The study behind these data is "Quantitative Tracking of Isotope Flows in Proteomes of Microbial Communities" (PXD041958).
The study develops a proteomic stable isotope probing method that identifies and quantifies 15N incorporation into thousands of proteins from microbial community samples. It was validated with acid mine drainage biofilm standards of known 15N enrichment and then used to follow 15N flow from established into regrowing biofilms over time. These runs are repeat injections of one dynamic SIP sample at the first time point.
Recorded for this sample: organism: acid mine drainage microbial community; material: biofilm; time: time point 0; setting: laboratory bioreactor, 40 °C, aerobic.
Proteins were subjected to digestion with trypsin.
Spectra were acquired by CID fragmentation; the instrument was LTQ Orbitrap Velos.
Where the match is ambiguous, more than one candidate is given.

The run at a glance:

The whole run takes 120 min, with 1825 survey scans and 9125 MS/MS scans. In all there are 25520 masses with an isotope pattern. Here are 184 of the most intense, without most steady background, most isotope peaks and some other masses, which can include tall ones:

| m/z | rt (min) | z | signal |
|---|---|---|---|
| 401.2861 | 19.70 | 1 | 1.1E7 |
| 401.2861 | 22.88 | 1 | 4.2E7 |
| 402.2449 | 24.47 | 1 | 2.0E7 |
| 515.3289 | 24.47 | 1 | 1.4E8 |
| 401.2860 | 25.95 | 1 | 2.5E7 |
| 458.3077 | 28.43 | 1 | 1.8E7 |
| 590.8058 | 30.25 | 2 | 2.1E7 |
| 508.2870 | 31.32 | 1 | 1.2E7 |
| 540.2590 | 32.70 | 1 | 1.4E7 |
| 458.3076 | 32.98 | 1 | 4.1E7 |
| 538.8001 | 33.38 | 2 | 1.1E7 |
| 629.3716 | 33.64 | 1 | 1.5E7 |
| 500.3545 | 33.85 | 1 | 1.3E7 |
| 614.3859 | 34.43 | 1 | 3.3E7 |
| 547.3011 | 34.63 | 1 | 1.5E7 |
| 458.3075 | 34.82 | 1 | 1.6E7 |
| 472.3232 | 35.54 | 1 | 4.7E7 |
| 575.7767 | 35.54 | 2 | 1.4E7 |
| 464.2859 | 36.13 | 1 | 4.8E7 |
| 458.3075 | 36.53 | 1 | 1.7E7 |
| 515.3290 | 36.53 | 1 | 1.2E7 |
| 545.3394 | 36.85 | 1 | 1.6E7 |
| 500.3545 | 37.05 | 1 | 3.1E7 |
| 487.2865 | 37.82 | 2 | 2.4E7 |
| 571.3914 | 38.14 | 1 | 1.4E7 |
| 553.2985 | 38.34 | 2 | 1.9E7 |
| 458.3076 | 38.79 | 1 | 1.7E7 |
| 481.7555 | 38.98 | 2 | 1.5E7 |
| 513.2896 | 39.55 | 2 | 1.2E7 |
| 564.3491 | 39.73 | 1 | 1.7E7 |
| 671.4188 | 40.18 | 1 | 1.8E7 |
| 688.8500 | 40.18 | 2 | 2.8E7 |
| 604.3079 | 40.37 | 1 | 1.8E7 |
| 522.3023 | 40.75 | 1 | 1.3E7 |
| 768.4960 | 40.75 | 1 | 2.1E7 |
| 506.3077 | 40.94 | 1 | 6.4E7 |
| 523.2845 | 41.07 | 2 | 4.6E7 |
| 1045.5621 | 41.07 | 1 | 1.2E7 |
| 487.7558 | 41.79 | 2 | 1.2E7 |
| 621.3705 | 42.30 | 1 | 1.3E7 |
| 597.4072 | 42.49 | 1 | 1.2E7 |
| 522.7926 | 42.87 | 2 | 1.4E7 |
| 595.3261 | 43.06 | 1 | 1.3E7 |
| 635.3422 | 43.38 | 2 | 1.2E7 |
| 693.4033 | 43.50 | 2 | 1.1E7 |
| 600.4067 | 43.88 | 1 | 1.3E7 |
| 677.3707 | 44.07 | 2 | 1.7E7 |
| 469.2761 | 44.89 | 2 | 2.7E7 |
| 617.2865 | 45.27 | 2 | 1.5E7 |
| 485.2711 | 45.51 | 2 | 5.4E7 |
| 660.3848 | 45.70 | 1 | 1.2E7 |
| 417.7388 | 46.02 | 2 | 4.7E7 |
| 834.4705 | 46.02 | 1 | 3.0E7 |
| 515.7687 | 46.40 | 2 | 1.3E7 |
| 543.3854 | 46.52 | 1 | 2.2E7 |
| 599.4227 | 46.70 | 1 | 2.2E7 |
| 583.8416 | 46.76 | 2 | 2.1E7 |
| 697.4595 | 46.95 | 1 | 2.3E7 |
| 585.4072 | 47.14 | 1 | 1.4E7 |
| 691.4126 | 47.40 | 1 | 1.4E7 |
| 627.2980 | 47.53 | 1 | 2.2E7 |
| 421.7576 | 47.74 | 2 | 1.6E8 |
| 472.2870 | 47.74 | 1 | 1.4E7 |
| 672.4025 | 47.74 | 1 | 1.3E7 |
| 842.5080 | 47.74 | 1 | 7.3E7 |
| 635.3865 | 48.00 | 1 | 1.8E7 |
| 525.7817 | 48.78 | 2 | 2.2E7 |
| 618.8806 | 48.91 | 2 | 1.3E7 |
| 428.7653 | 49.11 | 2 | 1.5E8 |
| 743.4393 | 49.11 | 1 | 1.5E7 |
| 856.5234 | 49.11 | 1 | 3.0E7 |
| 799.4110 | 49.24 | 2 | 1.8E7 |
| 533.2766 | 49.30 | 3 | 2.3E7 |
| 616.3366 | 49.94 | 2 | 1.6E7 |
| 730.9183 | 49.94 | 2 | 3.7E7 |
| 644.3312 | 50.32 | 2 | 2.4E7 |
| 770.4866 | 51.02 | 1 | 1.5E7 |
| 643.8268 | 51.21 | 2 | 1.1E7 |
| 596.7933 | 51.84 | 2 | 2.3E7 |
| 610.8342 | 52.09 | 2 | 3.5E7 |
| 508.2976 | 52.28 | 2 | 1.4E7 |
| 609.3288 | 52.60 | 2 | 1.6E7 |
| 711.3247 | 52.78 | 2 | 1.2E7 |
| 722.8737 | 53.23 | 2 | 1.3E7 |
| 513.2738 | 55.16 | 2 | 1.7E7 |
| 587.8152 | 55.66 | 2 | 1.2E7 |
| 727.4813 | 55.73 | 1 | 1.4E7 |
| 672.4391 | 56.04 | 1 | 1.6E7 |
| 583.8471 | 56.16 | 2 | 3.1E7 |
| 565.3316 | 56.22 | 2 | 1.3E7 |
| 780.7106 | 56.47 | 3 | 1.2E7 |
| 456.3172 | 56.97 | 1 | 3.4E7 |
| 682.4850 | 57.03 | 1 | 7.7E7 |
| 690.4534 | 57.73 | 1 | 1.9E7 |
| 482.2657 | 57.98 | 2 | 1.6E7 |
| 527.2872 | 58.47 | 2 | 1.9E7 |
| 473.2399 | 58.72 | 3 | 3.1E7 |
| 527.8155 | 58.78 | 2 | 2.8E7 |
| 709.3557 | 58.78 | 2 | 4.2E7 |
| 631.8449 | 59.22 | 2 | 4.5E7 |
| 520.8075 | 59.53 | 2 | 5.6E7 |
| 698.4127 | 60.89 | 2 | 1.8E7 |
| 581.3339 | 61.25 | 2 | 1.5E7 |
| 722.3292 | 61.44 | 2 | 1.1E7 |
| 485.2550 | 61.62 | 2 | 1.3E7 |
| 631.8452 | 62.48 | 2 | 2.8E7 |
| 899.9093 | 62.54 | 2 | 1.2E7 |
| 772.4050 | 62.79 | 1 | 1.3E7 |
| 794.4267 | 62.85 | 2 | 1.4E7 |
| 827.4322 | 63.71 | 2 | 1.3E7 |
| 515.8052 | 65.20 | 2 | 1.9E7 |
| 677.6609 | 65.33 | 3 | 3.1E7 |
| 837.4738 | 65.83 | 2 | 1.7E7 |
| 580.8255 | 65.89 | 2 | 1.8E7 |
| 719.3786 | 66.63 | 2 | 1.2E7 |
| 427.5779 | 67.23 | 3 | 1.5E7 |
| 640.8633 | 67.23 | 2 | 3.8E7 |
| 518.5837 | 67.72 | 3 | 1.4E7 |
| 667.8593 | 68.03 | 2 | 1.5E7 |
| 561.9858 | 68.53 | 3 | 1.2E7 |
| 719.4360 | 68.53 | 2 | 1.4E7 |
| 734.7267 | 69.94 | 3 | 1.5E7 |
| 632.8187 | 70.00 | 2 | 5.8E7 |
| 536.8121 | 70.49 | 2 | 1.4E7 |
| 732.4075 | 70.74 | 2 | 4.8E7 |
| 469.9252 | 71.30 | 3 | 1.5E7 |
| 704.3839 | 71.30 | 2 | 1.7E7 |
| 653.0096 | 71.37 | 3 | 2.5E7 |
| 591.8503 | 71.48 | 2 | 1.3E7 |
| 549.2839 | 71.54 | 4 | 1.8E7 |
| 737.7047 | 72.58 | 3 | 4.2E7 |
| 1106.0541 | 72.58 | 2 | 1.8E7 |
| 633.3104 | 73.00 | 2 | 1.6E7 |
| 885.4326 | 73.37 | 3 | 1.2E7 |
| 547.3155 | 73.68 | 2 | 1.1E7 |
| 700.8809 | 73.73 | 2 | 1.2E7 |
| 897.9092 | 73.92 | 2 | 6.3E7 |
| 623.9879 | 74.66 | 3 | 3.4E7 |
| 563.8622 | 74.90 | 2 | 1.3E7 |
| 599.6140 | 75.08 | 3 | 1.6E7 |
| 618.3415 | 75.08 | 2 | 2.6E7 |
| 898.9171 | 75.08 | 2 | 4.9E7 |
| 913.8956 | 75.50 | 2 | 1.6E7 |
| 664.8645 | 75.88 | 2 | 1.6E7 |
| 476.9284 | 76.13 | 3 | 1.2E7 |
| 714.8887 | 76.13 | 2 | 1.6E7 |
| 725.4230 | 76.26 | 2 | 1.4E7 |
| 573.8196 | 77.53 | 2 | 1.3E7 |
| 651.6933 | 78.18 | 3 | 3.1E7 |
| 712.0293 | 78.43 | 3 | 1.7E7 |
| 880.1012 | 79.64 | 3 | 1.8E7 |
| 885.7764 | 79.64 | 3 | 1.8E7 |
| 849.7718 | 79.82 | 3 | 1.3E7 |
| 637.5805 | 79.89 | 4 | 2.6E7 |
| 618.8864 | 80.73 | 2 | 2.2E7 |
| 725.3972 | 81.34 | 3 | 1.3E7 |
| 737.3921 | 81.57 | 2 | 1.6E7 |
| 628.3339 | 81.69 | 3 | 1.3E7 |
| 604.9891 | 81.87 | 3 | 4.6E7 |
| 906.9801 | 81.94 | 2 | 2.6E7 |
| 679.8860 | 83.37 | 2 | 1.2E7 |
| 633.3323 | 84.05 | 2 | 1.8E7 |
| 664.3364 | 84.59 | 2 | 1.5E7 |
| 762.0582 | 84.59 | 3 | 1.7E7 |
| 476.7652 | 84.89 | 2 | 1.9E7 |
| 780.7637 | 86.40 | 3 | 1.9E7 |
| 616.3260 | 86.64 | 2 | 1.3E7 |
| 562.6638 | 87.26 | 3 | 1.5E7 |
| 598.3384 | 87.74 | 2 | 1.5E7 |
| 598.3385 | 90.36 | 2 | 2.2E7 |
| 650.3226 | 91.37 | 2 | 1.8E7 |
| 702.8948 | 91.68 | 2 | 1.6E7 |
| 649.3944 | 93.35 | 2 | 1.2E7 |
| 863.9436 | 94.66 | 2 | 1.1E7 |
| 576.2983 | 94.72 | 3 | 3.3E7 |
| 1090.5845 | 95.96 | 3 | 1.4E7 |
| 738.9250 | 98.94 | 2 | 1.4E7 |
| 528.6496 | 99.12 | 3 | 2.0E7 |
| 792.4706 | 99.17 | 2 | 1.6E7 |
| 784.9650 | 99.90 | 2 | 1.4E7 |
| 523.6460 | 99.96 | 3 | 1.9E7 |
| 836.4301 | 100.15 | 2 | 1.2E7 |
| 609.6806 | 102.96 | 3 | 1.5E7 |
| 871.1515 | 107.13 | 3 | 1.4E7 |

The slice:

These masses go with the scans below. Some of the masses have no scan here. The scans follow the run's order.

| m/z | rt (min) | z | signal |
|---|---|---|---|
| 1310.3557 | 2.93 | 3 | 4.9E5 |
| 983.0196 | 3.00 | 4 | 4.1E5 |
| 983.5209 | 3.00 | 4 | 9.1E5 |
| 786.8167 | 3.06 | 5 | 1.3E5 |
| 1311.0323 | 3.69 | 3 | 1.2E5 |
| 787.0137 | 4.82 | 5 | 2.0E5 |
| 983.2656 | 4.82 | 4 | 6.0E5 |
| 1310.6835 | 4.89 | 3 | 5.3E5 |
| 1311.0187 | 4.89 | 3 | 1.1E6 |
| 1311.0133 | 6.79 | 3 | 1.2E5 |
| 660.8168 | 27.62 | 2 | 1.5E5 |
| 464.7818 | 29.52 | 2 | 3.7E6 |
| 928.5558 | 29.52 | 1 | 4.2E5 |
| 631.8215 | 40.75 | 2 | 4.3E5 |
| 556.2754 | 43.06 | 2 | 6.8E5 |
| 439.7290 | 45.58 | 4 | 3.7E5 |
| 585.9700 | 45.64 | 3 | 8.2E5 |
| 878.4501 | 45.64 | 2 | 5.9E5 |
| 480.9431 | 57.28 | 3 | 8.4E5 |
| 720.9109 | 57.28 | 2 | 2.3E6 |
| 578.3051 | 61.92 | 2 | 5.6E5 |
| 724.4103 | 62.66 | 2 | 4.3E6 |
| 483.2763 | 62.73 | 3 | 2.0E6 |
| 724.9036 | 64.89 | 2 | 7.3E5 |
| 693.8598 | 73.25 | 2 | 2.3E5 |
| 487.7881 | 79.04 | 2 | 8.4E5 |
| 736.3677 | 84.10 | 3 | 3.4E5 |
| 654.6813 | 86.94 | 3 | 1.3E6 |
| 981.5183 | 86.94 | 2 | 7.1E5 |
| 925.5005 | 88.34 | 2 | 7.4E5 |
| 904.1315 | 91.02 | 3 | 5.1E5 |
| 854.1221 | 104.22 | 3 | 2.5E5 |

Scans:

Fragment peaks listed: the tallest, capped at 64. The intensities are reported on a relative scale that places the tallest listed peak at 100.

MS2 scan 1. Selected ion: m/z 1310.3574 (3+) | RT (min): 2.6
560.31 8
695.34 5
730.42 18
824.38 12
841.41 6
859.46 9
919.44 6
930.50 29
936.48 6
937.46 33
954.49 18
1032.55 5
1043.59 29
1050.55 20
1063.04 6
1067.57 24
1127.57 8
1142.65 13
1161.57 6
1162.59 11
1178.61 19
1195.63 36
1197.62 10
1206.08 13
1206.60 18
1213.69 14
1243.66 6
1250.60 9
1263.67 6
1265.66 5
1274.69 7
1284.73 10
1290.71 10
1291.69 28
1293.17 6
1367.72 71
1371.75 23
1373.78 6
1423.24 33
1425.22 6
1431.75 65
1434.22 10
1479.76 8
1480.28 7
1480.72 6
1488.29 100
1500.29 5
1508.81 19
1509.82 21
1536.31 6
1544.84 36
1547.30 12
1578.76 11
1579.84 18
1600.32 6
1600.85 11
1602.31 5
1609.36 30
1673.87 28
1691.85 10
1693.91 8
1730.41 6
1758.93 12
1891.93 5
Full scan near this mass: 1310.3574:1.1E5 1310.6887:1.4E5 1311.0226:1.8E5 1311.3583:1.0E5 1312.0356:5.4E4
Labelled peaks:
560.31,y5+
730.42,y7+ +GI
859.46,y8+ +E
930.50,y9+ +A
1043.59,y10+ +I
1142.65,y11+ +V
1213.69,y12+ +A
1284.73,y13+ +A
1371.75,y14+ +S
1508.81,y15+ +H
1579.84,y16+ +A
1162.59,y23++
1367.72,y27++
1431.75,y28++ +Q
1488.29,y29++ +I
1544.84,y30++ +I
1609.36,y31++ +E
1673.87,y32++ +E
1730.41,y33++ +L
1758.93,y34++ +G
841.41,b8+
954.49,b9+ +I
1067.57,b10+ +I
1195.63,b11+ +Q
1500.29,b29++
1600.32,b31++ +AE
1197.62,y24-NH3++
1423.24,y28-NH3++
1479.76,y29-NH3++
1536.31,y30-NH3++
1600.85,y31-NH3++
695.34,b7-NH3+
824.38,b8-NH3+
936.48,b9-H2O+
937.46,b9-NH3+
1050.55,b10-NH3+
1178.61,b11-NH3+
1290.71,b12-H2O+
1291.69,b12-NH3+
1509.82,y15+ isotope
Peptide call: LGNQGLEEIIQLPLSAEESSQLAHSAAVIAEGISALNR
Posterior probability: 99%
Other contenders: -

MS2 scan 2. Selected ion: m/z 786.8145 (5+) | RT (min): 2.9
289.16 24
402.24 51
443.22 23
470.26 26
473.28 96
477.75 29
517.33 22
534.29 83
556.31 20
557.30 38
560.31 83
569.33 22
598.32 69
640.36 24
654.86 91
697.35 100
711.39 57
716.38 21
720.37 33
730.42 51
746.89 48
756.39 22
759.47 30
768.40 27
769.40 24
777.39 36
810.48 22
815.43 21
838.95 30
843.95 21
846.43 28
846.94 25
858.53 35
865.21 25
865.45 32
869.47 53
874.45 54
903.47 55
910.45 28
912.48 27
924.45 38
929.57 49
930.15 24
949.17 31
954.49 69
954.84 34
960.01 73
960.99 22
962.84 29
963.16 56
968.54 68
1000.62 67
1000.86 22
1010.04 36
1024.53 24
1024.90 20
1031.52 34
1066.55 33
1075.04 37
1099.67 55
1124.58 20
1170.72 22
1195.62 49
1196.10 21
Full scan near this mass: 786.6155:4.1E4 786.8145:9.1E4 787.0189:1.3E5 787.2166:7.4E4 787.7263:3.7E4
Labelled peaks:
289.16,y2+ +NR
402.24,y3+ +L
473.28,y4+ +A
560.31,y5+ +S
730.42,y7+ +GI
874.45,y26+++
954.84,y28+++ +QL
954.49,b9+
1195.62,b11+ +IQ
Peptide call: LGNQGLEEIIQLPLSAEESSQLAHSAAVIAEGISALNR at M+1
Posterior probability: 25%
Other contenders: LGNQGLEEIIQLPLSAEESSQ(+0.98)LAHSAAVIAEGISALNR, 25%
A deamidated peptide is hard to tell from a heavier isotope of the unmodified one.

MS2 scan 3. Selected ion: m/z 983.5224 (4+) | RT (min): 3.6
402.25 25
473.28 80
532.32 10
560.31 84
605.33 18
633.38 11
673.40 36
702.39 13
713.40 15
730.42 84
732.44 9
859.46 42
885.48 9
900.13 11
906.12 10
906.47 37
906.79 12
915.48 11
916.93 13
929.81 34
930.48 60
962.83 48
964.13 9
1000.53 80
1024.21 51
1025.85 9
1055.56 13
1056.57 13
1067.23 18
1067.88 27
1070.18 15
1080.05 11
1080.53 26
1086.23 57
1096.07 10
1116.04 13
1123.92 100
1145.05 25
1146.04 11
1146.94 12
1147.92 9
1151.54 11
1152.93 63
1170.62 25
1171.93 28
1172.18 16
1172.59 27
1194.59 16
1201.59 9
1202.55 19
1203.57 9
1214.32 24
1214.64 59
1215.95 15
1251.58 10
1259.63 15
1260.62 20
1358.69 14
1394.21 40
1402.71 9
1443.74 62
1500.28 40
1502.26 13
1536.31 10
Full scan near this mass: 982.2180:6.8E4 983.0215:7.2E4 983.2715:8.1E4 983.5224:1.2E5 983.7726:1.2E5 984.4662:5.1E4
Labelled peaks:
402.25,y3+ +LNR
473.28,y4+ +A
560.31,y5+ +S
673.40,y6+ +I
730.42,y7+ +G
859.46,y8+ +E
1358.69,b26++
1394.21,b27++ +A
1443.74,b28++ +V
1500.28,b29++ +I
713.40,y7-NH3+
1536.31,y30-NH3++
Peptide call: LGNQGLEEIIQLPLSAEESSQLAHSAAVIAEGISALNR at M+2
Posterior probability: 90%
Other contenders: -

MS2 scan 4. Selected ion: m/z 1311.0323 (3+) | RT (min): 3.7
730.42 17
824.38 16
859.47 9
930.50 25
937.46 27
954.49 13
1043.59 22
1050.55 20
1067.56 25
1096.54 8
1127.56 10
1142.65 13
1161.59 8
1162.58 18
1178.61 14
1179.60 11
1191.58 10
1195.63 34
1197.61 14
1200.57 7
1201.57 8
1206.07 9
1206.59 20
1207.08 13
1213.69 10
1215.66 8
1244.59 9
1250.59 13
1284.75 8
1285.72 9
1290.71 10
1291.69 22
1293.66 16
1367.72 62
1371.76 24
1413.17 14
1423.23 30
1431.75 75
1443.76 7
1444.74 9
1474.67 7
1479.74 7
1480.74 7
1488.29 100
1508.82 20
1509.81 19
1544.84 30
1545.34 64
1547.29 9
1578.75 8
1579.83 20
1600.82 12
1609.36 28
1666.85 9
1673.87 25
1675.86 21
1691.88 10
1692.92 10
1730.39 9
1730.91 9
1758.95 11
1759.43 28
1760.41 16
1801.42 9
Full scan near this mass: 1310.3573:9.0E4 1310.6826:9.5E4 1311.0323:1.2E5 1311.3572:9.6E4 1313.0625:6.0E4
Labelled peaks:
730.42,y7+
859.47,y8+ +E
930.50,y9+ +A
1043.59,y10+ +I
1142.65,y11+ +V
1213.69,y12+ +A
1284.75,y13+ +A
1371.76,y14+ +S
1508.82,y15+ +H
1579.83,y16+ +A
1692.92,y17+ +L
1162.58,y23++
1367.72,y27++
1431.75,y28++ +Q
1488.29,y29++ +I
1544.84,y30++ +I
1609.36,y31++ +E
1673.87,y32++ +E
1758.95,y34++ +GL
954.49,b9+
1067.56,b10+ +I
1195.63,b11+ +Q
1443.76,b28++
1197.61,y24-NH3++
1423.23,y28-NH3++
1600.82,y31-NH3++
824.38,b8-NH3+
937.46,b9-NH3+
1050.55,b10-NH3+
1178.61,b11-NH3+
1290.71,b12-H2O+
1291.69,b12-NH3+
1545.34,y30++ isotope
Peptide call: LGNQGLEEIIQLPLSAEESSQLAHSAAVIAEGISALNR at M+2
Posterior probability: 90%
Other contenders: -

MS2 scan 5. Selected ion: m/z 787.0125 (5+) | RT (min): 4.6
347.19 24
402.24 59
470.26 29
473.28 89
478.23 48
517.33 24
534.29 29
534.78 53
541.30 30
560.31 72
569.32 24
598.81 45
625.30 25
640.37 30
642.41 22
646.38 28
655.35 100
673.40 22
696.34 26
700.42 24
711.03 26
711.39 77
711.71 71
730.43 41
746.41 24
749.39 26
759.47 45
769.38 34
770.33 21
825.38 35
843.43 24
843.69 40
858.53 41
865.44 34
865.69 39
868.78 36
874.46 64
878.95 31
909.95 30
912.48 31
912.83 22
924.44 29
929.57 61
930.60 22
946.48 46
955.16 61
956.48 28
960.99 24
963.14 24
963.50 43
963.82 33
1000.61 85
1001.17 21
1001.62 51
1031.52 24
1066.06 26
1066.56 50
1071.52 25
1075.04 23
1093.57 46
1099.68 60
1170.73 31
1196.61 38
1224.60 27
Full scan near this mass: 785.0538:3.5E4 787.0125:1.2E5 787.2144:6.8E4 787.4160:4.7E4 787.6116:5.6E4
Labelled peaks:
402.24,y3+ +LNR
473.28,y4+ +A
560.31,y5+ +S
673.40,y6+ +I
730.43,y7+ +G
874.46,y26+++
1196.61,b11+
912.48,y9-H2O+
746.41,y15-NH3++
Peptide call: LGN(+0.98)QGLEEIIQLPLSAEESSQLAHSAAVIAEGISALNR at M+1
Posterior probability: 45%
Other contenders: LGNQ(+0.98)GLEEIIQLPLSAEESSQ(+0.98)LAHSAAVIAEGISALNR, 5%

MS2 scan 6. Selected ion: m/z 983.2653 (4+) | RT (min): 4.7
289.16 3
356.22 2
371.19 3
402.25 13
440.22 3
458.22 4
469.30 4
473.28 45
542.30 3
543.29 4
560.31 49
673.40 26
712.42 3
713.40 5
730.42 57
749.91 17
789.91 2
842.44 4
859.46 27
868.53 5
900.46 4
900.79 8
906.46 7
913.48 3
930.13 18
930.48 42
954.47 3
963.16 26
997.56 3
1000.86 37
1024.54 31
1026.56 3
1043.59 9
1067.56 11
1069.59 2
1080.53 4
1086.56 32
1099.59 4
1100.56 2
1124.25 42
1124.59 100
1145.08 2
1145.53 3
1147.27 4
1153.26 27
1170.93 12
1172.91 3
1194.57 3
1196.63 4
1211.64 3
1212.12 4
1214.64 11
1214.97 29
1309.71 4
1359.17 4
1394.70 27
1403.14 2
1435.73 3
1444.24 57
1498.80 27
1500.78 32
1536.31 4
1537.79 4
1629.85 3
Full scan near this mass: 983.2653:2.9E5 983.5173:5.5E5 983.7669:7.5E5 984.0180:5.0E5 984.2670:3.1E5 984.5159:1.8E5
Compared with scan 1, the neutral mass is about 0.98 Da heavier. Shared peaks include that scan's y5+, y7+, y8+ and y10+. Shifted by that mass, divided by the ion's charge: scan 1's b29++ to 1500.78.
Labelled peaks:
289.16,y2+ +NR
402.25,y3+ +L
473.28,y4+ +A
560.31,y5+ +S
673.40,y6+ +I
730.42,y7+ +G
859.46,y8+ +E
1043.59,y10+ +IA
1309.71,b12+
1394.70,b27++
1444.24,b28++ +V
1500.78,b29++ +I
1536.31,b30++ +A
542.30,y5-H2O+
543.29,y5-NH3+
712.42,y7-H2O+
713.40,y7-NH3+
842.44,y8-NH3+
913.48,y9-NH3+
1026.56,y10-NH3+
1435.73,b28-NH3++
356.22,internal EII
371.19,internal IAEG
469.30,internal IIQ(+0.98)L
Peptide call: LGNQGLEEIIQ(+0.98)LPLSAEESSQLAHSAAVIAEGISALNR
Posterior probability: 70%
Other contenders: LGNQ(+0.98)GLEEIIQLPLSAEESSQLAHSAAVIAEGISALNR, 5%
Same sequence; the site is what is uncertain.

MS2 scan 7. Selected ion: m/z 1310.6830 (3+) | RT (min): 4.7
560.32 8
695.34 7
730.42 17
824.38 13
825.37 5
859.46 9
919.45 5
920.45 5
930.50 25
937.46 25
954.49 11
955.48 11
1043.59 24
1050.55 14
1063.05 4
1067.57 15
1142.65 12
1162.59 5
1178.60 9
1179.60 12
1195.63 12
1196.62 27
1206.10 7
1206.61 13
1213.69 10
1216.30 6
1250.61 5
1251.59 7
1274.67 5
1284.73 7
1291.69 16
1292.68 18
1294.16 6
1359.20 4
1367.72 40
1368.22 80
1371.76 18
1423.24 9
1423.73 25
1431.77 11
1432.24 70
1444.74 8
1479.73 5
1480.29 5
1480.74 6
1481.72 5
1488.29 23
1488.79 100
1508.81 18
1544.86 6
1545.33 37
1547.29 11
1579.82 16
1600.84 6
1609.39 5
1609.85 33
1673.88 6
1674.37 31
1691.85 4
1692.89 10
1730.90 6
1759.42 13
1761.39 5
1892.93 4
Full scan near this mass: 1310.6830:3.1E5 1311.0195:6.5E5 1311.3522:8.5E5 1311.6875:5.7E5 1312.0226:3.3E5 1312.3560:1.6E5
Relative to scan 1, the neutral mass is about 0.98 Da heavier. Recurring here: scan 1's y10+, y11+, y12+, y13+, y14+, y15+, y23++ and y27++. Shifted by that mass, divided by the ion's charge: that scan's b11+ to 1196.62, y28++ to 1432.24, y29++ to 1488.79, y30++ to 1545.33, y31++ to 1609.85.
Labelled peaks:
560.32,y5+
730.42,y7+ +GI
859.46,y8+ +E
930.50,y9+ +A
1043.59,y10+ +I
1142.65,y11+ +V
1213.69,y12+ +A
1284.73,y13+ +A
1371.76,y14+ +S
1508.81,y15+ +H
1162.59,y23++
1206.10,y24++ +S
1367.72,y27++ +LPL
1432.24,y28++ +Q(+0.98)
1488.79,y29++ +I
1545.33,y30++ +I
1609.85,y31++ +E
1674.37,y32++ +E
1730.90,y33++ +L
1759.42,y34++ +G
954.49,b9+
1067.57,b10+ +I
1196.62,b11+ +Q(+0.98)
1423.24,y28-H2O++
1423.73,y28-NH3++
695.34,b7-NH3+
824.38,b8-NH3+
937.46,b9-NH3+
1050.55,b10-NH3+
1178.60,b11-H2O+
1179.60,b11-NH3+
1291.69,b12-H2O+
1292.68,b12-NH3+
1206.61,y24++ isotope
1368.22,y27++ isotope
Peptide call: LGNQGLEEIIQ(+0.98)LPLSAEESSQLAHSAAVIAEGISALNR
Posterior probability: 90%
Other contenders: LGNQGLEEIIQLPLSAEESSQ(+0.98)LAHSAAVIAEGISALNR, 5%
Same sequence; the site is what is uncertain.

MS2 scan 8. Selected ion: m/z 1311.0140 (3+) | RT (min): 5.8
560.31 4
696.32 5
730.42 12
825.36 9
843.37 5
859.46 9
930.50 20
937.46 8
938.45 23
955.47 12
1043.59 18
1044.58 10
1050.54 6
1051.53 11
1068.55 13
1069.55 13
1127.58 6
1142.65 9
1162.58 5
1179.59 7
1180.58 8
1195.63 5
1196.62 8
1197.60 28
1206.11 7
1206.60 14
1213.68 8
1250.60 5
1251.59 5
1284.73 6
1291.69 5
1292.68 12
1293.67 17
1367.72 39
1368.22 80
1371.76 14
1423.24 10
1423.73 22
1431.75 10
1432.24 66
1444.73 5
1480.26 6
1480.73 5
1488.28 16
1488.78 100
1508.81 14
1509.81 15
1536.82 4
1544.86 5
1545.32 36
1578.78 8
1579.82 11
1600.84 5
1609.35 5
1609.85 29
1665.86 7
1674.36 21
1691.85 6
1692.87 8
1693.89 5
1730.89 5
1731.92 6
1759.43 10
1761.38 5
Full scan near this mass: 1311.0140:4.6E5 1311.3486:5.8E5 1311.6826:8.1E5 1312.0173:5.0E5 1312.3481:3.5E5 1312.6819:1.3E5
Relative to scan 7, this peptide measures about 0.99 Da heavier. Recurring here: scan 7's y27++, y28++, y29++, y30++, y31++, y32++, y33++ and y34++. Shifted by that mass: that scan's b9+ to 955.47, b10+ to 1068.55, b11+ to 1197.60.
Labelled peaks:
560.31,y5+
730.42,y7+ +GI
859.46,y8+ +E
930.50,y9+ +A
1043.59,y10+ +I
1142.65,y11+ +V
1213.68,y12+ +A
1284.73,y13+ +A
1371.76,y14+ +S
1508.81,y15+ +H
1206.11,y24++
1367.72,y27++ +LPL
1432.24,y28++ +Q(+0.98)
1488.78,y29++ +I
1545.32,y30++ +I
1609.85,y31++ +E
1674.36,y32++ +E
1730.89,y33++ +L
1759.43,y34++ +G
955.47,b9+
1068.55,b10+ +I
1197.60,b11+ +Q(+0.98)
1444.73,b28++
1423.24,y28-H2O++
1423.73,y28-NH3++
1480.26,y29-NH3++
1600.84,y31-H2O++
1665.86,y32-NH3++
696.32,b7-NH3+
825.36,b8-NH3+
937.46,b9-H2O+
938.45,b9-NH3+
1050.54,b10-H2O+
1051.53,b10-NH3+
1179.59,b11-H2O+
1180.58,b11-NH3+
1292.68,b12-H2O+
1293.67,b12-NH3+
1069.55,b10+ isotope
1206.60,y24++ isotope
1368.22,y27++ isotope
1509.81,y15+ isotope
Peptide call: LGNQ(+0.98)GLEEIIQ(+0.98)LPLSAEESSQLAHSAAVIAEGISALNR
Posterior probability: 55%
Other contenders: LGN(+0.98)QGLEEIIQ(+0.98)LPLSAEESSQLAHSAAVIAEGISALNR, 30%; LGNQ(+0.98)GLEEIIQLPLSAEESSQ(+0.98)LAHSAAVIAEGISALNR, 10%
Same sequence; the site is what is uncertain.

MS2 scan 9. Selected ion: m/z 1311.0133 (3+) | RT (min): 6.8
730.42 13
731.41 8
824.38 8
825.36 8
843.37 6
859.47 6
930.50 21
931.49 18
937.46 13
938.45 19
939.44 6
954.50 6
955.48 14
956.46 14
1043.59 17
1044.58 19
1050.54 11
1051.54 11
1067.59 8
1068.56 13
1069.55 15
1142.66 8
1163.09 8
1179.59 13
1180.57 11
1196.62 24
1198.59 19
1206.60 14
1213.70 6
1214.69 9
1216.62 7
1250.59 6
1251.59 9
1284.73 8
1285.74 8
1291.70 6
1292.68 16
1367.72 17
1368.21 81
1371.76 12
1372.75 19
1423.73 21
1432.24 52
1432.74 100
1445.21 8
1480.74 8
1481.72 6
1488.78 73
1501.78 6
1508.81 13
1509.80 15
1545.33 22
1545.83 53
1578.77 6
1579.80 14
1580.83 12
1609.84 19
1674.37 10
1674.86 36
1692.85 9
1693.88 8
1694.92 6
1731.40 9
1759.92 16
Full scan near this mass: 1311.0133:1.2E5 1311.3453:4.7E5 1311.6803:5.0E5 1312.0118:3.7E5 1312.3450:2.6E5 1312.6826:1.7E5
Labelled peaks:
730.42,y7+
859.47,y8+ +E
930.50,y9+ +A
1043.59,y10+ +I
1142.66,y11+ +V
1213.70,y12+ +A
1284.73,y13+ +A
1371.76,y14+ +S
1508.81,y15+ +H
1163.09,y23++
1206.60,y24++ +S
1368.21,y27++ +LPL
1432.24,y28++ +Q
1488.78,y29++ +I
1545.33,y30++ +I
1609.84,y31++ +E
1674.37,y32++ +E
955.48,b9+
1068.56,b10+ +I
1196.62,b11+ +Q
1423.73,y28-NH3++
824.38,b8-H2O+
825.36,b8-NH3+
937.46,b9-H2O+
938.45,b9-NH3+
1050.54,b10-H2O+
1051.54,b10-NH3+
1179.59,b11-NH3+
1291.70,b12-H2O+
1292.68,b12-NH3+
1285.74,y13+ isotope
1432.74,y28++ isotope
1545.83,y30++ isotope
1674.86,y32++ isotope
Peptide call: LGNQ(+0.98)GLEEIIQLPLSAEESSQ(+0.98)LAHSAAVIAEGISALNR
Posterior probability: 35%
Other contenders: LGN(+0.98)QGLEEIIQLPLSAEESSQ(+0.98)LAHSAAVIAEGISALNR, 20%
Same sequence; the site is what is uncertain.

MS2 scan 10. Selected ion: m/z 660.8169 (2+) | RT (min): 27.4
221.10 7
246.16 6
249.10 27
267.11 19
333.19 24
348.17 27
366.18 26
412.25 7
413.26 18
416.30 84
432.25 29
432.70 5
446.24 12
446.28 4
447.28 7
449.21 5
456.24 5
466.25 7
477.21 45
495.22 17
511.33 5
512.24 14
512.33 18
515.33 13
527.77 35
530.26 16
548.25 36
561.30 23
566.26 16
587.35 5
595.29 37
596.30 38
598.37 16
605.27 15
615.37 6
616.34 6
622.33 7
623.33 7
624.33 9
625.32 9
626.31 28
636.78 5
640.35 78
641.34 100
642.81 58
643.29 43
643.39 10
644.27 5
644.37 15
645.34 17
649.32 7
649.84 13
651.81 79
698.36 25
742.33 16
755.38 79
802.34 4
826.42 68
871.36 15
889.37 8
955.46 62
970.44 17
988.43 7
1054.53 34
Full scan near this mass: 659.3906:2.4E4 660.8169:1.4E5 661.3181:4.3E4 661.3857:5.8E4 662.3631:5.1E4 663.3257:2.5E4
Labelled peaks:
246.16,y2+ +AR
333.19,y3+ +S
432.25,y4+ +V
561.30,y5+ +E
698.36,y6+ +H
755.38,y7+ +G
826.42,y8+ +A
955.46,y9+ +Q(+0.98)
1054.53,y10+ +V
527.77,y10++
596.30,y11++ +H
267.11,b2+ +EH
366.18,b3+ +V
495.22,b4+ +Q(+0.98)
566.26,b5+ +A
249.10,b2-H2O+
348.17,b3-H2O+
477.21,b4-H2O+
548.25,b5-H2O+
605.27,b6-H2O+
742.33,b7-H2O+
871.36,b8-H2O+
970.44,b9-H2O+
651.81,prec-H2O++
Peptide call: EHVQ(+0.98)AGHEVSAR
Posterior probability: 99%
Other contenders: -

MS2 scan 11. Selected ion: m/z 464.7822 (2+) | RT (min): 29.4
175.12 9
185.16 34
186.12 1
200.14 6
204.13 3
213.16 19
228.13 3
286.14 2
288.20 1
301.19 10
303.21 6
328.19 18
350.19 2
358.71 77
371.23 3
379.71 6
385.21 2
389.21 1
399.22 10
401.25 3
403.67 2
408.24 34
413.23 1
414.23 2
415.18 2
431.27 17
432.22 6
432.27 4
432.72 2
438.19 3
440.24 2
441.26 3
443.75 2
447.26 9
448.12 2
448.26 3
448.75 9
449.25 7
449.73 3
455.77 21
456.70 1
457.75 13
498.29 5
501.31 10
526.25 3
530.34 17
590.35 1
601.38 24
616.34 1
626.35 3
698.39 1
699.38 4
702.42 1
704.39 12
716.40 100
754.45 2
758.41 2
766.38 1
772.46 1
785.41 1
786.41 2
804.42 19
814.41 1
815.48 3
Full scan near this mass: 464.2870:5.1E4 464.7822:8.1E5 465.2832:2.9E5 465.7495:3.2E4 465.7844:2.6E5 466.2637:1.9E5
Labelled peaks:
175.12,y1+ +R
303.21,y2+ +K
431.27,y3+ +Q
530.34,y4+ +V
601.38,y5+ +A
301.19,y5++
716.40,y6+ +D
358.71,y6++
815.48,y7+ +V
408.24,y7++
213.16,b2+ +IV
328.19,b3+ +D
399.22,b4+ +A
498.29,b5+ +V
626.35,b6+ +Q
754.45,b7+ +K
698.39,y6-H2O+
699.38,y6-NH3+
350.19,y6-NH3++
185.16,a2+
371.23,a4+
455.77,prec-H2O++
200.14,internal VQ-CO
228.13,internal VQ
286.14,internal VDA
385.21,internal VDAV
Peptide call: IVDAVQKR
Posterior probability: 99%
Other contenders: -

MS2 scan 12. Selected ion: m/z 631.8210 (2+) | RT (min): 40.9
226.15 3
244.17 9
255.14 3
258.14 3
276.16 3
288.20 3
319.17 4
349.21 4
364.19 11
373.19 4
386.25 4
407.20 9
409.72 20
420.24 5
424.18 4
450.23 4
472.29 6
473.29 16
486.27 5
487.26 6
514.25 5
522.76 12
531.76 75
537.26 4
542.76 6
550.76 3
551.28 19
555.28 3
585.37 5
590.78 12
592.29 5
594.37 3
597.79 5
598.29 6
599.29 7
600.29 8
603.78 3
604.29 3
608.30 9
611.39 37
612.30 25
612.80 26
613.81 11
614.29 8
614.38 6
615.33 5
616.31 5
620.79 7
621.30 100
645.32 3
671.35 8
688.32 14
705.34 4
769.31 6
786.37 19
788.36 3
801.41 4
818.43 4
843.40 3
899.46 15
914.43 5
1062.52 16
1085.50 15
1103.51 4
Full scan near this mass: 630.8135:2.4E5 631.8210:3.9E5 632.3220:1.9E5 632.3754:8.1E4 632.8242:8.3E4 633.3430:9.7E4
Labelled peaks:
349.21,y3+ +TTK
420.24,y4+ +A
671.35,y6+ +NH
786.37,y7+ +D
899.46,y8+ +L
450.23,y8++
1062.52,y9+ +Y
531.76,y9++
364.19,b3+ +SIY
592.29,b5+ +LD
843.40,b7+ +NH
914.43,b8+ +A
522.76,y9-H2O++
Peptide call: SIYLDNHATTK
Posterior probability: 99%
Other contenders: -

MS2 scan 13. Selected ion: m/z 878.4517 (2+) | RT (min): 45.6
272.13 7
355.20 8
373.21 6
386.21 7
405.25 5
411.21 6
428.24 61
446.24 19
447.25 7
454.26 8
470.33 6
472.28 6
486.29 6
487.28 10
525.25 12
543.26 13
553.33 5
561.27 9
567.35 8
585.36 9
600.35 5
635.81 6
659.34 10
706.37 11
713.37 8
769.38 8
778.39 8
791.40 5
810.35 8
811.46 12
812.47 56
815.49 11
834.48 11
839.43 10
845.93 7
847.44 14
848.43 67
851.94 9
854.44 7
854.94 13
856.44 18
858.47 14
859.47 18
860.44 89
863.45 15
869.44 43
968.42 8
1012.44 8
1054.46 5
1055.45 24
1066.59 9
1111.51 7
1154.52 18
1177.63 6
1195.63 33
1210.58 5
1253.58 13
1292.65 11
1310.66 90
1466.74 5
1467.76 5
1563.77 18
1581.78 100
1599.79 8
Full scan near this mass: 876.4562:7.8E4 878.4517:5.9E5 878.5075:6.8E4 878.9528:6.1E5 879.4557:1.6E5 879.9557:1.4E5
Labelled peaks:
446.24,y3+ +RDR
561.27,y4+ +D
635.81,y11++
778.39,y14++ +TAI
373.21,b4+
486.29,b5+ +I
585.36,b6+ +V
1066.59,b11+
1195.63,b12+ +Q(+0.98)
1310.66,b13+ +D
1466.74,b14+ +R
1581.78,b15+ +D
791.40,b15++
272.13,y2-H2O+
428.24,y3-H2O+
543.26,y4-H2O+
810.35,y6-NH3+
968.42,y8-NH3+
1054.46,y9-H2O+
1055.45,y9-NH3+
1154.52,y10-NH3+
1253.58,y11-NH3+
769.38,y14-H2O++
355.20,b4-H2O+
567.35,b6-H2O+
1177.63,b12-H2O+
1292.65,b13-H2O+
1563.77,b15-H2O+
869.44,prec-H2O++
1467.76,b14+ isotope
Peptide call: LSTAIVVSSAHQ(+0.98)DRDR
Posterior probability: 99%
Other contenders: -

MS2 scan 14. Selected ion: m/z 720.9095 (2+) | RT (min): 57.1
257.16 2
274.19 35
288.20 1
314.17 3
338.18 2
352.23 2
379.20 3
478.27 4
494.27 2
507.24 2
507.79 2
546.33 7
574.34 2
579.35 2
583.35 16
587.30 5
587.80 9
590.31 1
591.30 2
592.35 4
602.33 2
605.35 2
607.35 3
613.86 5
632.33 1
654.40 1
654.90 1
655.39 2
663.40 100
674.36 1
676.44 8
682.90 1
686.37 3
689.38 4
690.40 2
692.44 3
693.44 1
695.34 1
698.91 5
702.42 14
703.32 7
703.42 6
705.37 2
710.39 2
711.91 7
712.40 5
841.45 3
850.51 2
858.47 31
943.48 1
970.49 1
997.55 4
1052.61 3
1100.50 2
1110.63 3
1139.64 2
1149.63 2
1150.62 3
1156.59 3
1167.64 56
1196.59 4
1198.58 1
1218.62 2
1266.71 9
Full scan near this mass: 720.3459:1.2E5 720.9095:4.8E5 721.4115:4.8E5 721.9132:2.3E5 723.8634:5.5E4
Labelled peaks:
274.19,y2+ +VR
591.30,y5+ +STE
858.47,y8+ +PGL
507.79,y9++ +R
613.86,y11++ +VL
663.40,y12++ +V
314.17,b3+ +DVV
583.35,b5+ +LR
850.51,b8+ +PGL
1167.64,b11+ +STE
1266.71,b12+ +V
257.16,y2-NH3+
997.55,y9-NH3+
1110.63,y10-NH3+
605.35,y11-NH3++
1149.63,b11-H2O+
1139.64,a11+
711.91,prec-H2O++
712.40,prec-NH3++
Peptide call: DVVLRPGLSTEVR
Posterior probability: 99%
Other contenders: -

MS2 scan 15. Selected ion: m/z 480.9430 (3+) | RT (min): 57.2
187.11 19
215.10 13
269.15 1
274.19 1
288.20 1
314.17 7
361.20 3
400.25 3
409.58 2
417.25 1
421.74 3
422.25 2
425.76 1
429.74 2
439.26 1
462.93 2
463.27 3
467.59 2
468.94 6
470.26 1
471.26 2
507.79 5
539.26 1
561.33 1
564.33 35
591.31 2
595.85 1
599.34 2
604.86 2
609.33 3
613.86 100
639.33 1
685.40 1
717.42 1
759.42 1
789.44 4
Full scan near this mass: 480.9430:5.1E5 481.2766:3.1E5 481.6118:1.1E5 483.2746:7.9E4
The same neutral mass as scan 14, at another charge and at about the same time. Shared peaks include that scan's b3+, y2+, y5+, y9++ and y11++.
Labelled peaks:
274.19,y2+ +VR
591.31,y5+ +STE
429.74,y8++ +PGL
507.79,y9++ +R
564.33,y10++ +L
613.86,y11++ +V
409.58,y11+++
215.10,b2+ +DV
314.17,b3+ +V
425.76,b8++
604.86,y11-H2O++
417.25,b8-NH3++
187.11,a2+
Peptide call: DVVLRPGLSTEVR
Posterior probability: 99%
Other contenders: -

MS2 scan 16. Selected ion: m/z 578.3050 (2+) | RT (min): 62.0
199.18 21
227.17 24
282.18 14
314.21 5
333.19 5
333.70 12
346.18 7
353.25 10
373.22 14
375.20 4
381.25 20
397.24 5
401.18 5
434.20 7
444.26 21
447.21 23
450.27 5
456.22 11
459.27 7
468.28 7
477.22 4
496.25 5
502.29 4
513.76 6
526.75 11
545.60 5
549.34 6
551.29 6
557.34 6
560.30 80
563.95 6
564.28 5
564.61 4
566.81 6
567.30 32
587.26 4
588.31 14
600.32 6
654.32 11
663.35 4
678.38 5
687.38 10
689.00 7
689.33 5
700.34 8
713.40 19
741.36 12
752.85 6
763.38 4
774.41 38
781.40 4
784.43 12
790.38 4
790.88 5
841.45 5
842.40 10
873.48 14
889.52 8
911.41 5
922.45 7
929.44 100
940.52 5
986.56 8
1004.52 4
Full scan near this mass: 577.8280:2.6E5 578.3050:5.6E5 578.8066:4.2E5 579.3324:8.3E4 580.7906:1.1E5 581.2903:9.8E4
Labelled peaks:
333.19,y2+ +WK
496.25,y3+ +Y
654.32,y5+ +SA
741.36,y6+ +S
842.40,y7+ +T
929.44,y8+ +S
227.17,b2+ +LL
314.21,b3+ +S
502.29,b5+ +TS
456.22,y8-H2O++
397.24,b4-H2O+
199.18,a2+
Peptide call: LLSTSSAYWK
Posterior probability: 99%
Other contenders: -

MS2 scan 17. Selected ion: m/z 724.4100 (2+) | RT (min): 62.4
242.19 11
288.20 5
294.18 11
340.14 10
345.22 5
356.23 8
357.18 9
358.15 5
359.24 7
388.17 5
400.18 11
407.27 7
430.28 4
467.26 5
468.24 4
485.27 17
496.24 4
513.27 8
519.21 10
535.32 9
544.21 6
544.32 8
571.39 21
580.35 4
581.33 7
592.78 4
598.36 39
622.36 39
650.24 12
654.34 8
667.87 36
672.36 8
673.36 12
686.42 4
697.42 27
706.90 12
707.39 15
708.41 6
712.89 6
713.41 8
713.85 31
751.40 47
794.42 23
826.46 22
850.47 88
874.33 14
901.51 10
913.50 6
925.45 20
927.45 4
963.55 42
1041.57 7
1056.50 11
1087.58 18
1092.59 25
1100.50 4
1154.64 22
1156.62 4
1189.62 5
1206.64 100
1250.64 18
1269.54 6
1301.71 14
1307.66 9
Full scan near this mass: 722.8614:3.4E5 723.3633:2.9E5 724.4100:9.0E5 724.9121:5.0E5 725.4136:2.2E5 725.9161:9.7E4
Labelled peaks:
294.18,y2+ +FK
407.27,y3+ +I
535.32,y4+ +Q
622.36,y5+ +S
751.40,y6+ +E
850.47,y7+ +V
963.55,y8+ +I
1092.59,y9+ +E
1206.64,y10+ +N
667.87,y11++ +K
242.19,b2+ +IK
356.23,b3+ +N
485.27,b4+ +E
598.36,b5+ +I
697.42,b6+ +V
826.46,b7+ +E
913.50,b8+ +S
1041.57,b9+ +Q
1154.64,b10+ +I
1301.71,b11+ +F
1189.62,y10-NH3+
467.26,b4-H2O+
468.24,b4-NH3+
580.35,b5-H2O+
581.33,b5-NH3+
357.18,internal NEI
Peptide call: IKNEIVESQIFK
Posterior probability: 99%
Other contenders: -

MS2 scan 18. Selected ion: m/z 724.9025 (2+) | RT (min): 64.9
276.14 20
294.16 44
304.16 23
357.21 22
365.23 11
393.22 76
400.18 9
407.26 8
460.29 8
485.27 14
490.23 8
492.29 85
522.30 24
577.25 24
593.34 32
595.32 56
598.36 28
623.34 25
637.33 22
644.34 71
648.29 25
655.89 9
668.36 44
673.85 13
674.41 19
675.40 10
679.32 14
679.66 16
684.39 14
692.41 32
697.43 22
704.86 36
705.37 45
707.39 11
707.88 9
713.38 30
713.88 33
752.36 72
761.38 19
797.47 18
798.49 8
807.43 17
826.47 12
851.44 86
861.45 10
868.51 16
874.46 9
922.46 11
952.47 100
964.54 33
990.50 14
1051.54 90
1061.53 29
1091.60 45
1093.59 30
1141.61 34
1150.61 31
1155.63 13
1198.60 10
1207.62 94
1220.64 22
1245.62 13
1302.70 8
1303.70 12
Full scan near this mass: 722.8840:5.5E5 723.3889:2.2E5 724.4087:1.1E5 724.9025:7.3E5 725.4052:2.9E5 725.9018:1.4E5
Against scan 17, the neutral mass is about 0.99 Da heavier. Shared peaks include that scan's b4+, b5+, b6+, b7+ and y3+. Moved by the same mass: scan 17's b10+ to 1155.63, b11+ to 1302.70, y5+ to 623.34, y7+ to 851.44, y8+ to 964.54.
Labelled peaks:
407.26,y3+ +IFK
623.34,y5+ +SQ(+0.98)
851.44,y7+ +VE
964.54,y8+ +I
1093.59,y9+ +E
1207.62,y10+ +N
668.36,y11++ +K
485.27,b4+
598.36,b5+ +I
697.43,b6+ +V
826.47,b7+ +E
1155.63,b10+ +SQ(+0.98)I
1302.70,b11+ +F
595.32,y10-H2O++
1303.70,b11+ isotope
Peptide call: IKNEIVESQ(+0.98)IFK
Posterior probability: 95%
Other contenders: -

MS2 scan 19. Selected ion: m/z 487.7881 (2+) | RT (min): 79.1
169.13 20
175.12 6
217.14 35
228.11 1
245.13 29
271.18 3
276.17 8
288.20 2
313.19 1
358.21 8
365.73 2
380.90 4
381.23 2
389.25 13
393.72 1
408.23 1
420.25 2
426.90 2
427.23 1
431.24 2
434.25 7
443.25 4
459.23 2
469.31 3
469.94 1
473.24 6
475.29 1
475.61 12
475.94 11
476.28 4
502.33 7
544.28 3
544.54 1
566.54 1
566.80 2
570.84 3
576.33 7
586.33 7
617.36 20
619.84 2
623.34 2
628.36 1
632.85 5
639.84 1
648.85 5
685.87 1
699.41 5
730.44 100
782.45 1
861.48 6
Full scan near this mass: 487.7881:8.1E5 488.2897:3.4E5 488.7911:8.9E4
Labelled peaks:
175.12,y1+ +R
276.17,y2+ +T
389.25,y3+ +L
502.33,y4+ +I
617.36,y5+ +D
730.44,y6+ +L
365.73,y6++
861.48,y7+ +M
431.24,y7++
245.13,b2+ +IM
358.21,b3+ +L
473.24,b4+ +D
586.33,b5+ +I
699.41,b6+ +L
782.45,b7-H2O+
217.14,a2+
Peptide call: IMLDILTR
Posterior probability: 99%
Other contenders: -

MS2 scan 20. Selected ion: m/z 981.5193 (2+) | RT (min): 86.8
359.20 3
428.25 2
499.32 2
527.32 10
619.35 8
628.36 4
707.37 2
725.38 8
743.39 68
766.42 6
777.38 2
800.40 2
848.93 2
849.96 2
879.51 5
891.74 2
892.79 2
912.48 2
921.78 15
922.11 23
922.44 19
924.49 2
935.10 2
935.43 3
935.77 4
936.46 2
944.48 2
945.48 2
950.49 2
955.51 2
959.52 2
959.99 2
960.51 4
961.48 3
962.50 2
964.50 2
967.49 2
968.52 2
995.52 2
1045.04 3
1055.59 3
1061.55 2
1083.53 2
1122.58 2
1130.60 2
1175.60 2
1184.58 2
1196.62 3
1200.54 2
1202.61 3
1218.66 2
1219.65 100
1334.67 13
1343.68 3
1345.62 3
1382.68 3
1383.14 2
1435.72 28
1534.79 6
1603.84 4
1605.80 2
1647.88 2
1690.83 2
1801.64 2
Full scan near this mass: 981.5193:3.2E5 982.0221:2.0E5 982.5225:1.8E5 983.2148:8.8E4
Labelled peaks:
359.20,y3+ +SPR
619.35,y5+ +FL
766.42,y6+ +F
879.51,y7+ +L
1122.58,y9+ +NE
1219.65,y10+ +P
1334.67,y11+ +D
1435.72,y12+ +T
1534.79,y13+ +V
1647.88,y14+ +L
428.25,b4+
527.32,b5+ +V
628.36,b6+ +T
743.39,b7+ +D
1083.53,b10+ +PNE
1196.62,b11+ +L
1343.68,b12+ +F
1603.84,b14+ +FL
1202.61,y10-NH3+
725.38,b7-H2O+
499.32,a5+
Peptide call: KGQ(+0.98)LVTDPNELFFLSPR
Posterior probability: 95%
Other contenders: -

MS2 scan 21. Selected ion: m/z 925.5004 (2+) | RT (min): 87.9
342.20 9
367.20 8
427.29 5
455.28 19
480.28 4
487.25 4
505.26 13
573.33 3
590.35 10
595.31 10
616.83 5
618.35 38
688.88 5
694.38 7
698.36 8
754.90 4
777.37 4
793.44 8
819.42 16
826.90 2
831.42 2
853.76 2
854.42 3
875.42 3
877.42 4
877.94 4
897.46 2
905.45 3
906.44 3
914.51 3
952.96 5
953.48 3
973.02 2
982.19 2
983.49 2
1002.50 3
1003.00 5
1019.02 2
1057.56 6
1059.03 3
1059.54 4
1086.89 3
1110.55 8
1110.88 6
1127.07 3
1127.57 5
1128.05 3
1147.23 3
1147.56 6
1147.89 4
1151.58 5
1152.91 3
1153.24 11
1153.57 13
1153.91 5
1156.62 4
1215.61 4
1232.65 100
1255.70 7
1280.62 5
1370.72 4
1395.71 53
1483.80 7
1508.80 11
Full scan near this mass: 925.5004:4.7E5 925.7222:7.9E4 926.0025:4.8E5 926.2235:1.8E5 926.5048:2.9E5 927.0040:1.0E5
Labelled peaks:
367.20,y3+ +GYK
480.28,y4+ +I
595.31,y5+ +D
694.38,y6+ +V
793.44,y7+ +V
1232.65,y11+
616.83,y11++
1395.71,y12+ +Y
698.36,y12++
1508.80,y13+ +I
754.90,y13++
819.42,y14++ +E
342.20,b3+ +VIE
455.28,b4+ +I
618.35,b5+ +Y
1057.56,b9+
1156.62,b10+ +V
1255.70,b11+ +V
1370.72,b12+ +D
1483.80,b13+ +I
427.29,a4+
590.35,a5+
Peptide call: VIEIYPNEVVVDIGYK
Posterior probability: 99%
Other contenders: -

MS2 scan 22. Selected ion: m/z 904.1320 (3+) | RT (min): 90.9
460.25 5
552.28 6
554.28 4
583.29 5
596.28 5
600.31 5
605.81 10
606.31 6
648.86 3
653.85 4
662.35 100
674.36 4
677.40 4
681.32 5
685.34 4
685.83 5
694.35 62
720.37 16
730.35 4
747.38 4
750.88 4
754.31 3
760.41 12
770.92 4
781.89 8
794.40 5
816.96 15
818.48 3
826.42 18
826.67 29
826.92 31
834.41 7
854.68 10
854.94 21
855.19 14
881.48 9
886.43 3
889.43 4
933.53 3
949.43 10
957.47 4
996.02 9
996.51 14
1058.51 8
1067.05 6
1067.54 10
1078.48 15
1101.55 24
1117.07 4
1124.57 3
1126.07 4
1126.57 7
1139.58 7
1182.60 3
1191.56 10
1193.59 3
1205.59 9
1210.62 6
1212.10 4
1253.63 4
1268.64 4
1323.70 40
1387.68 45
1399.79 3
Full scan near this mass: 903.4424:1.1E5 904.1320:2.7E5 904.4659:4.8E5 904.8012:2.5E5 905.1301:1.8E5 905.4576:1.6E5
Labelled peaks:
460.25,y4+
720.37,y6+ +PY
834.41,y7+ +N
949.43,y8+ +D
1078.48,y9+ +E
1191.56,y10+ +I
596.28,y10++
1387.68,y12+ +PV
694.35,y12++
750.88,y13++ +I
889.43,y15++ +YN
677.40,b6+
1210.62,b10+
605.81,b10++
1323.70,b11+ +I
662.35,b11++
760.41,b13++ +PV
816.96,b14++ +I
881.48,b15++ +E
996.02,b17++ +DN
1126.07,b19++ +PY
1212.10,b21++ +GD
1268.64,b22++ +L
685.34,y12-H2O++
685.83,y12-NH3++
1193.59,b10-NH3+
653.85,b11-NH3++
1117.07,b19-H2O++
554.28,internal PVIED
996.51,b17++ isotope
1126.57,b19++ isotope
Peptide call: HLLELAQQYNIPVIEDNPYGDLR
Posterior probability: 99%
Other contenders: -

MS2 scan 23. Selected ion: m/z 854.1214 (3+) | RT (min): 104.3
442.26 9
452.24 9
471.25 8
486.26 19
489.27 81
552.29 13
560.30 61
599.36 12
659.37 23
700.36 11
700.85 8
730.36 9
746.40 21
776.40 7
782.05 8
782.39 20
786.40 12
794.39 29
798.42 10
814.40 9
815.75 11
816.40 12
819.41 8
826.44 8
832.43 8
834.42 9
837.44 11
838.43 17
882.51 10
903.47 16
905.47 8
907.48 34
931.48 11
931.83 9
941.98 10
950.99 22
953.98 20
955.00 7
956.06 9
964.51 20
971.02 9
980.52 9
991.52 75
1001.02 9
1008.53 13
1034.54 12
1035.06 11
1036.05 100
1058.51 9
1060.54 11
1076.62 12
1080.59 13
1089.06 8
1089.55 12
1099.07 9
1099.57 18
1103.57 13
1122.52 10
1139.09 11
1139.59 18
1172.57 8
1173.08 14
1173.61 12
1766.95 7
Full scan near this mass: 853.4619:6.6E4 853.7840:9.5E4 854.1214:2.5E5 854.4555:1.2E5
Labelled peaks:
489.27,y5+
560.30,y6+ +A
659.37,y7+ +V
746.40,y8+ +S
471.25,y5-H2O+
Peptide call: GIGIGNYVNGCTDPLLILSVAPGTSK at M+1
Posterior probability: 60%
Other contenders: -

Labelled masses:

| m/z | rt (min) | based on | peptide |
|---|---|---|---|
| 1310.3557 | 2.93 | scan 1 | LGNQGLEEIIQLPLSAEESSQLAHSAAVIAEGISALNR |
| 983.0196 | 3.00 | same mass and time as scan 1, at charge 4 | LGNQGLEEIIQLPLSAEESSQLAHSAAVIAEGISALNR |
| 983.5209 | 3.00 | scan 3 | LGNQGLEEIIQLPLSAEESSQLAHSAAVIAEGISALNR at M+2 |
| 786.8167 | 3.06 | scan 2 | LGNQGLEEIIQLPLSAEESSQLAHSAAVIAEGISALNR at M+1 (only a guess) |
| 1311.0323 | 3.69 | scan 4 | LGNQGLEEIIQLPLSAEESSQLAHSAAVIAEGISALNR at M+2 |
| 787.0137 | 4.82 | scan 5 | LGN(+0.98)QGLEEIIQLPLSAEESSQLAHSAAVIAEGISALNR at M+1 (only a guess) |
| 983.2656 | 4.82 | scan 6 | LGNQGLEEIIQ(+0.98)LPLSAEESSQLAHSAAVIAEGISALNR (uncertain) |
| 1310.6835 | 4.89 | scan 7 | LGNQGLEEIIQ(+0.98)LPLSAEESSQLAHSAAVIAEGISALNR (site uncertain) |
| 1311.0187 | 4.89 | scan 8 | LGNQ(+0.98)GLEEIIQ(+0.98)LPLSAEESSQLAHSAAVIAEGISALNR (site uncertain) |
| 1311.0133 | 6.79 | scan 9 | LGNQ(+0.98)GLEEIIQLPLSAEESSQ(+0.98)LAHSAAVIAEGISALNR (only a guess) |
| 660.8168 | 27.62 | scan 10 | EHVQ(+0.98)AGHEVSAR |
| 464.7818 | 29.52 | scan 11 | IVDAVQKR |
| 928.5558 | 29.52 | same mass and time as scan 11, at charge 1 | IVDAVQKR |
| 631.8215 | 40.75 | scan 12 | SIYLDNHATTK |
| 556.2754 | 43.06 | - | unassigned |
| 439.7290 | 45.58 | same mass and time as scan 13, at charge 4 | LSTAIVVSSAHQ(+0.98)DRDR |
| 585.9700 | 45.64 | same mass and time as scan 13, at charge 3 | LSTAIVVSSAHQ(+0.98)DRDR |
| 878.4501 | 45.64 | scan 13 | LSTAIVVSSAHQ(+0.98)DRDR |
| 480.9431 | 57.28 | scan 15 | DVVLRPGLSTEVR |
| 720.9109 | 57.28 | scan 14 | DVVLRPGLSTEVR |
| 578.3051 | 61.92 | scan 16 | LLSTSSAYWK |
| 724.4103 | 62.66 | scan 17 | IKNEIVESQIFK |
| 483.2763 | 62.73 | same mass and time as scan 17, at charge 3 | IKNEIVESQIFK |
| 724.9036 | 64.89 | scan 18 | IKNEIVESQ(+0.98)IFK |
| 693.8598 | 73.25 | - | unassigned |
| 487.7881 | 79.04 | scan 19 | IMLDILTR |
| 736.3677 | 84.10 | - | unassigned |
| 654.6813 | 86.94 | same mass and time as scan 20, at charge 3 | KGQ(+0.98)LVTDPNELFFLSPR |
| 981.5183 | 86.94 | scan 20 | KGQ(+0.98)LVTDPNELFFLSPR |
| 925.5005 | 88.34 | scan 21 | VIEIYPNEVVVDIGYK |
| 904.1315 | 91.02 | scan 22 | HLLELAQQYNIPVIEDNPYGDLR |
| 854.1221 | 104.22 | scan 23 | GIGIGNYVNGCTDPLLILSVAPGTSK at M+1 (uncertain) |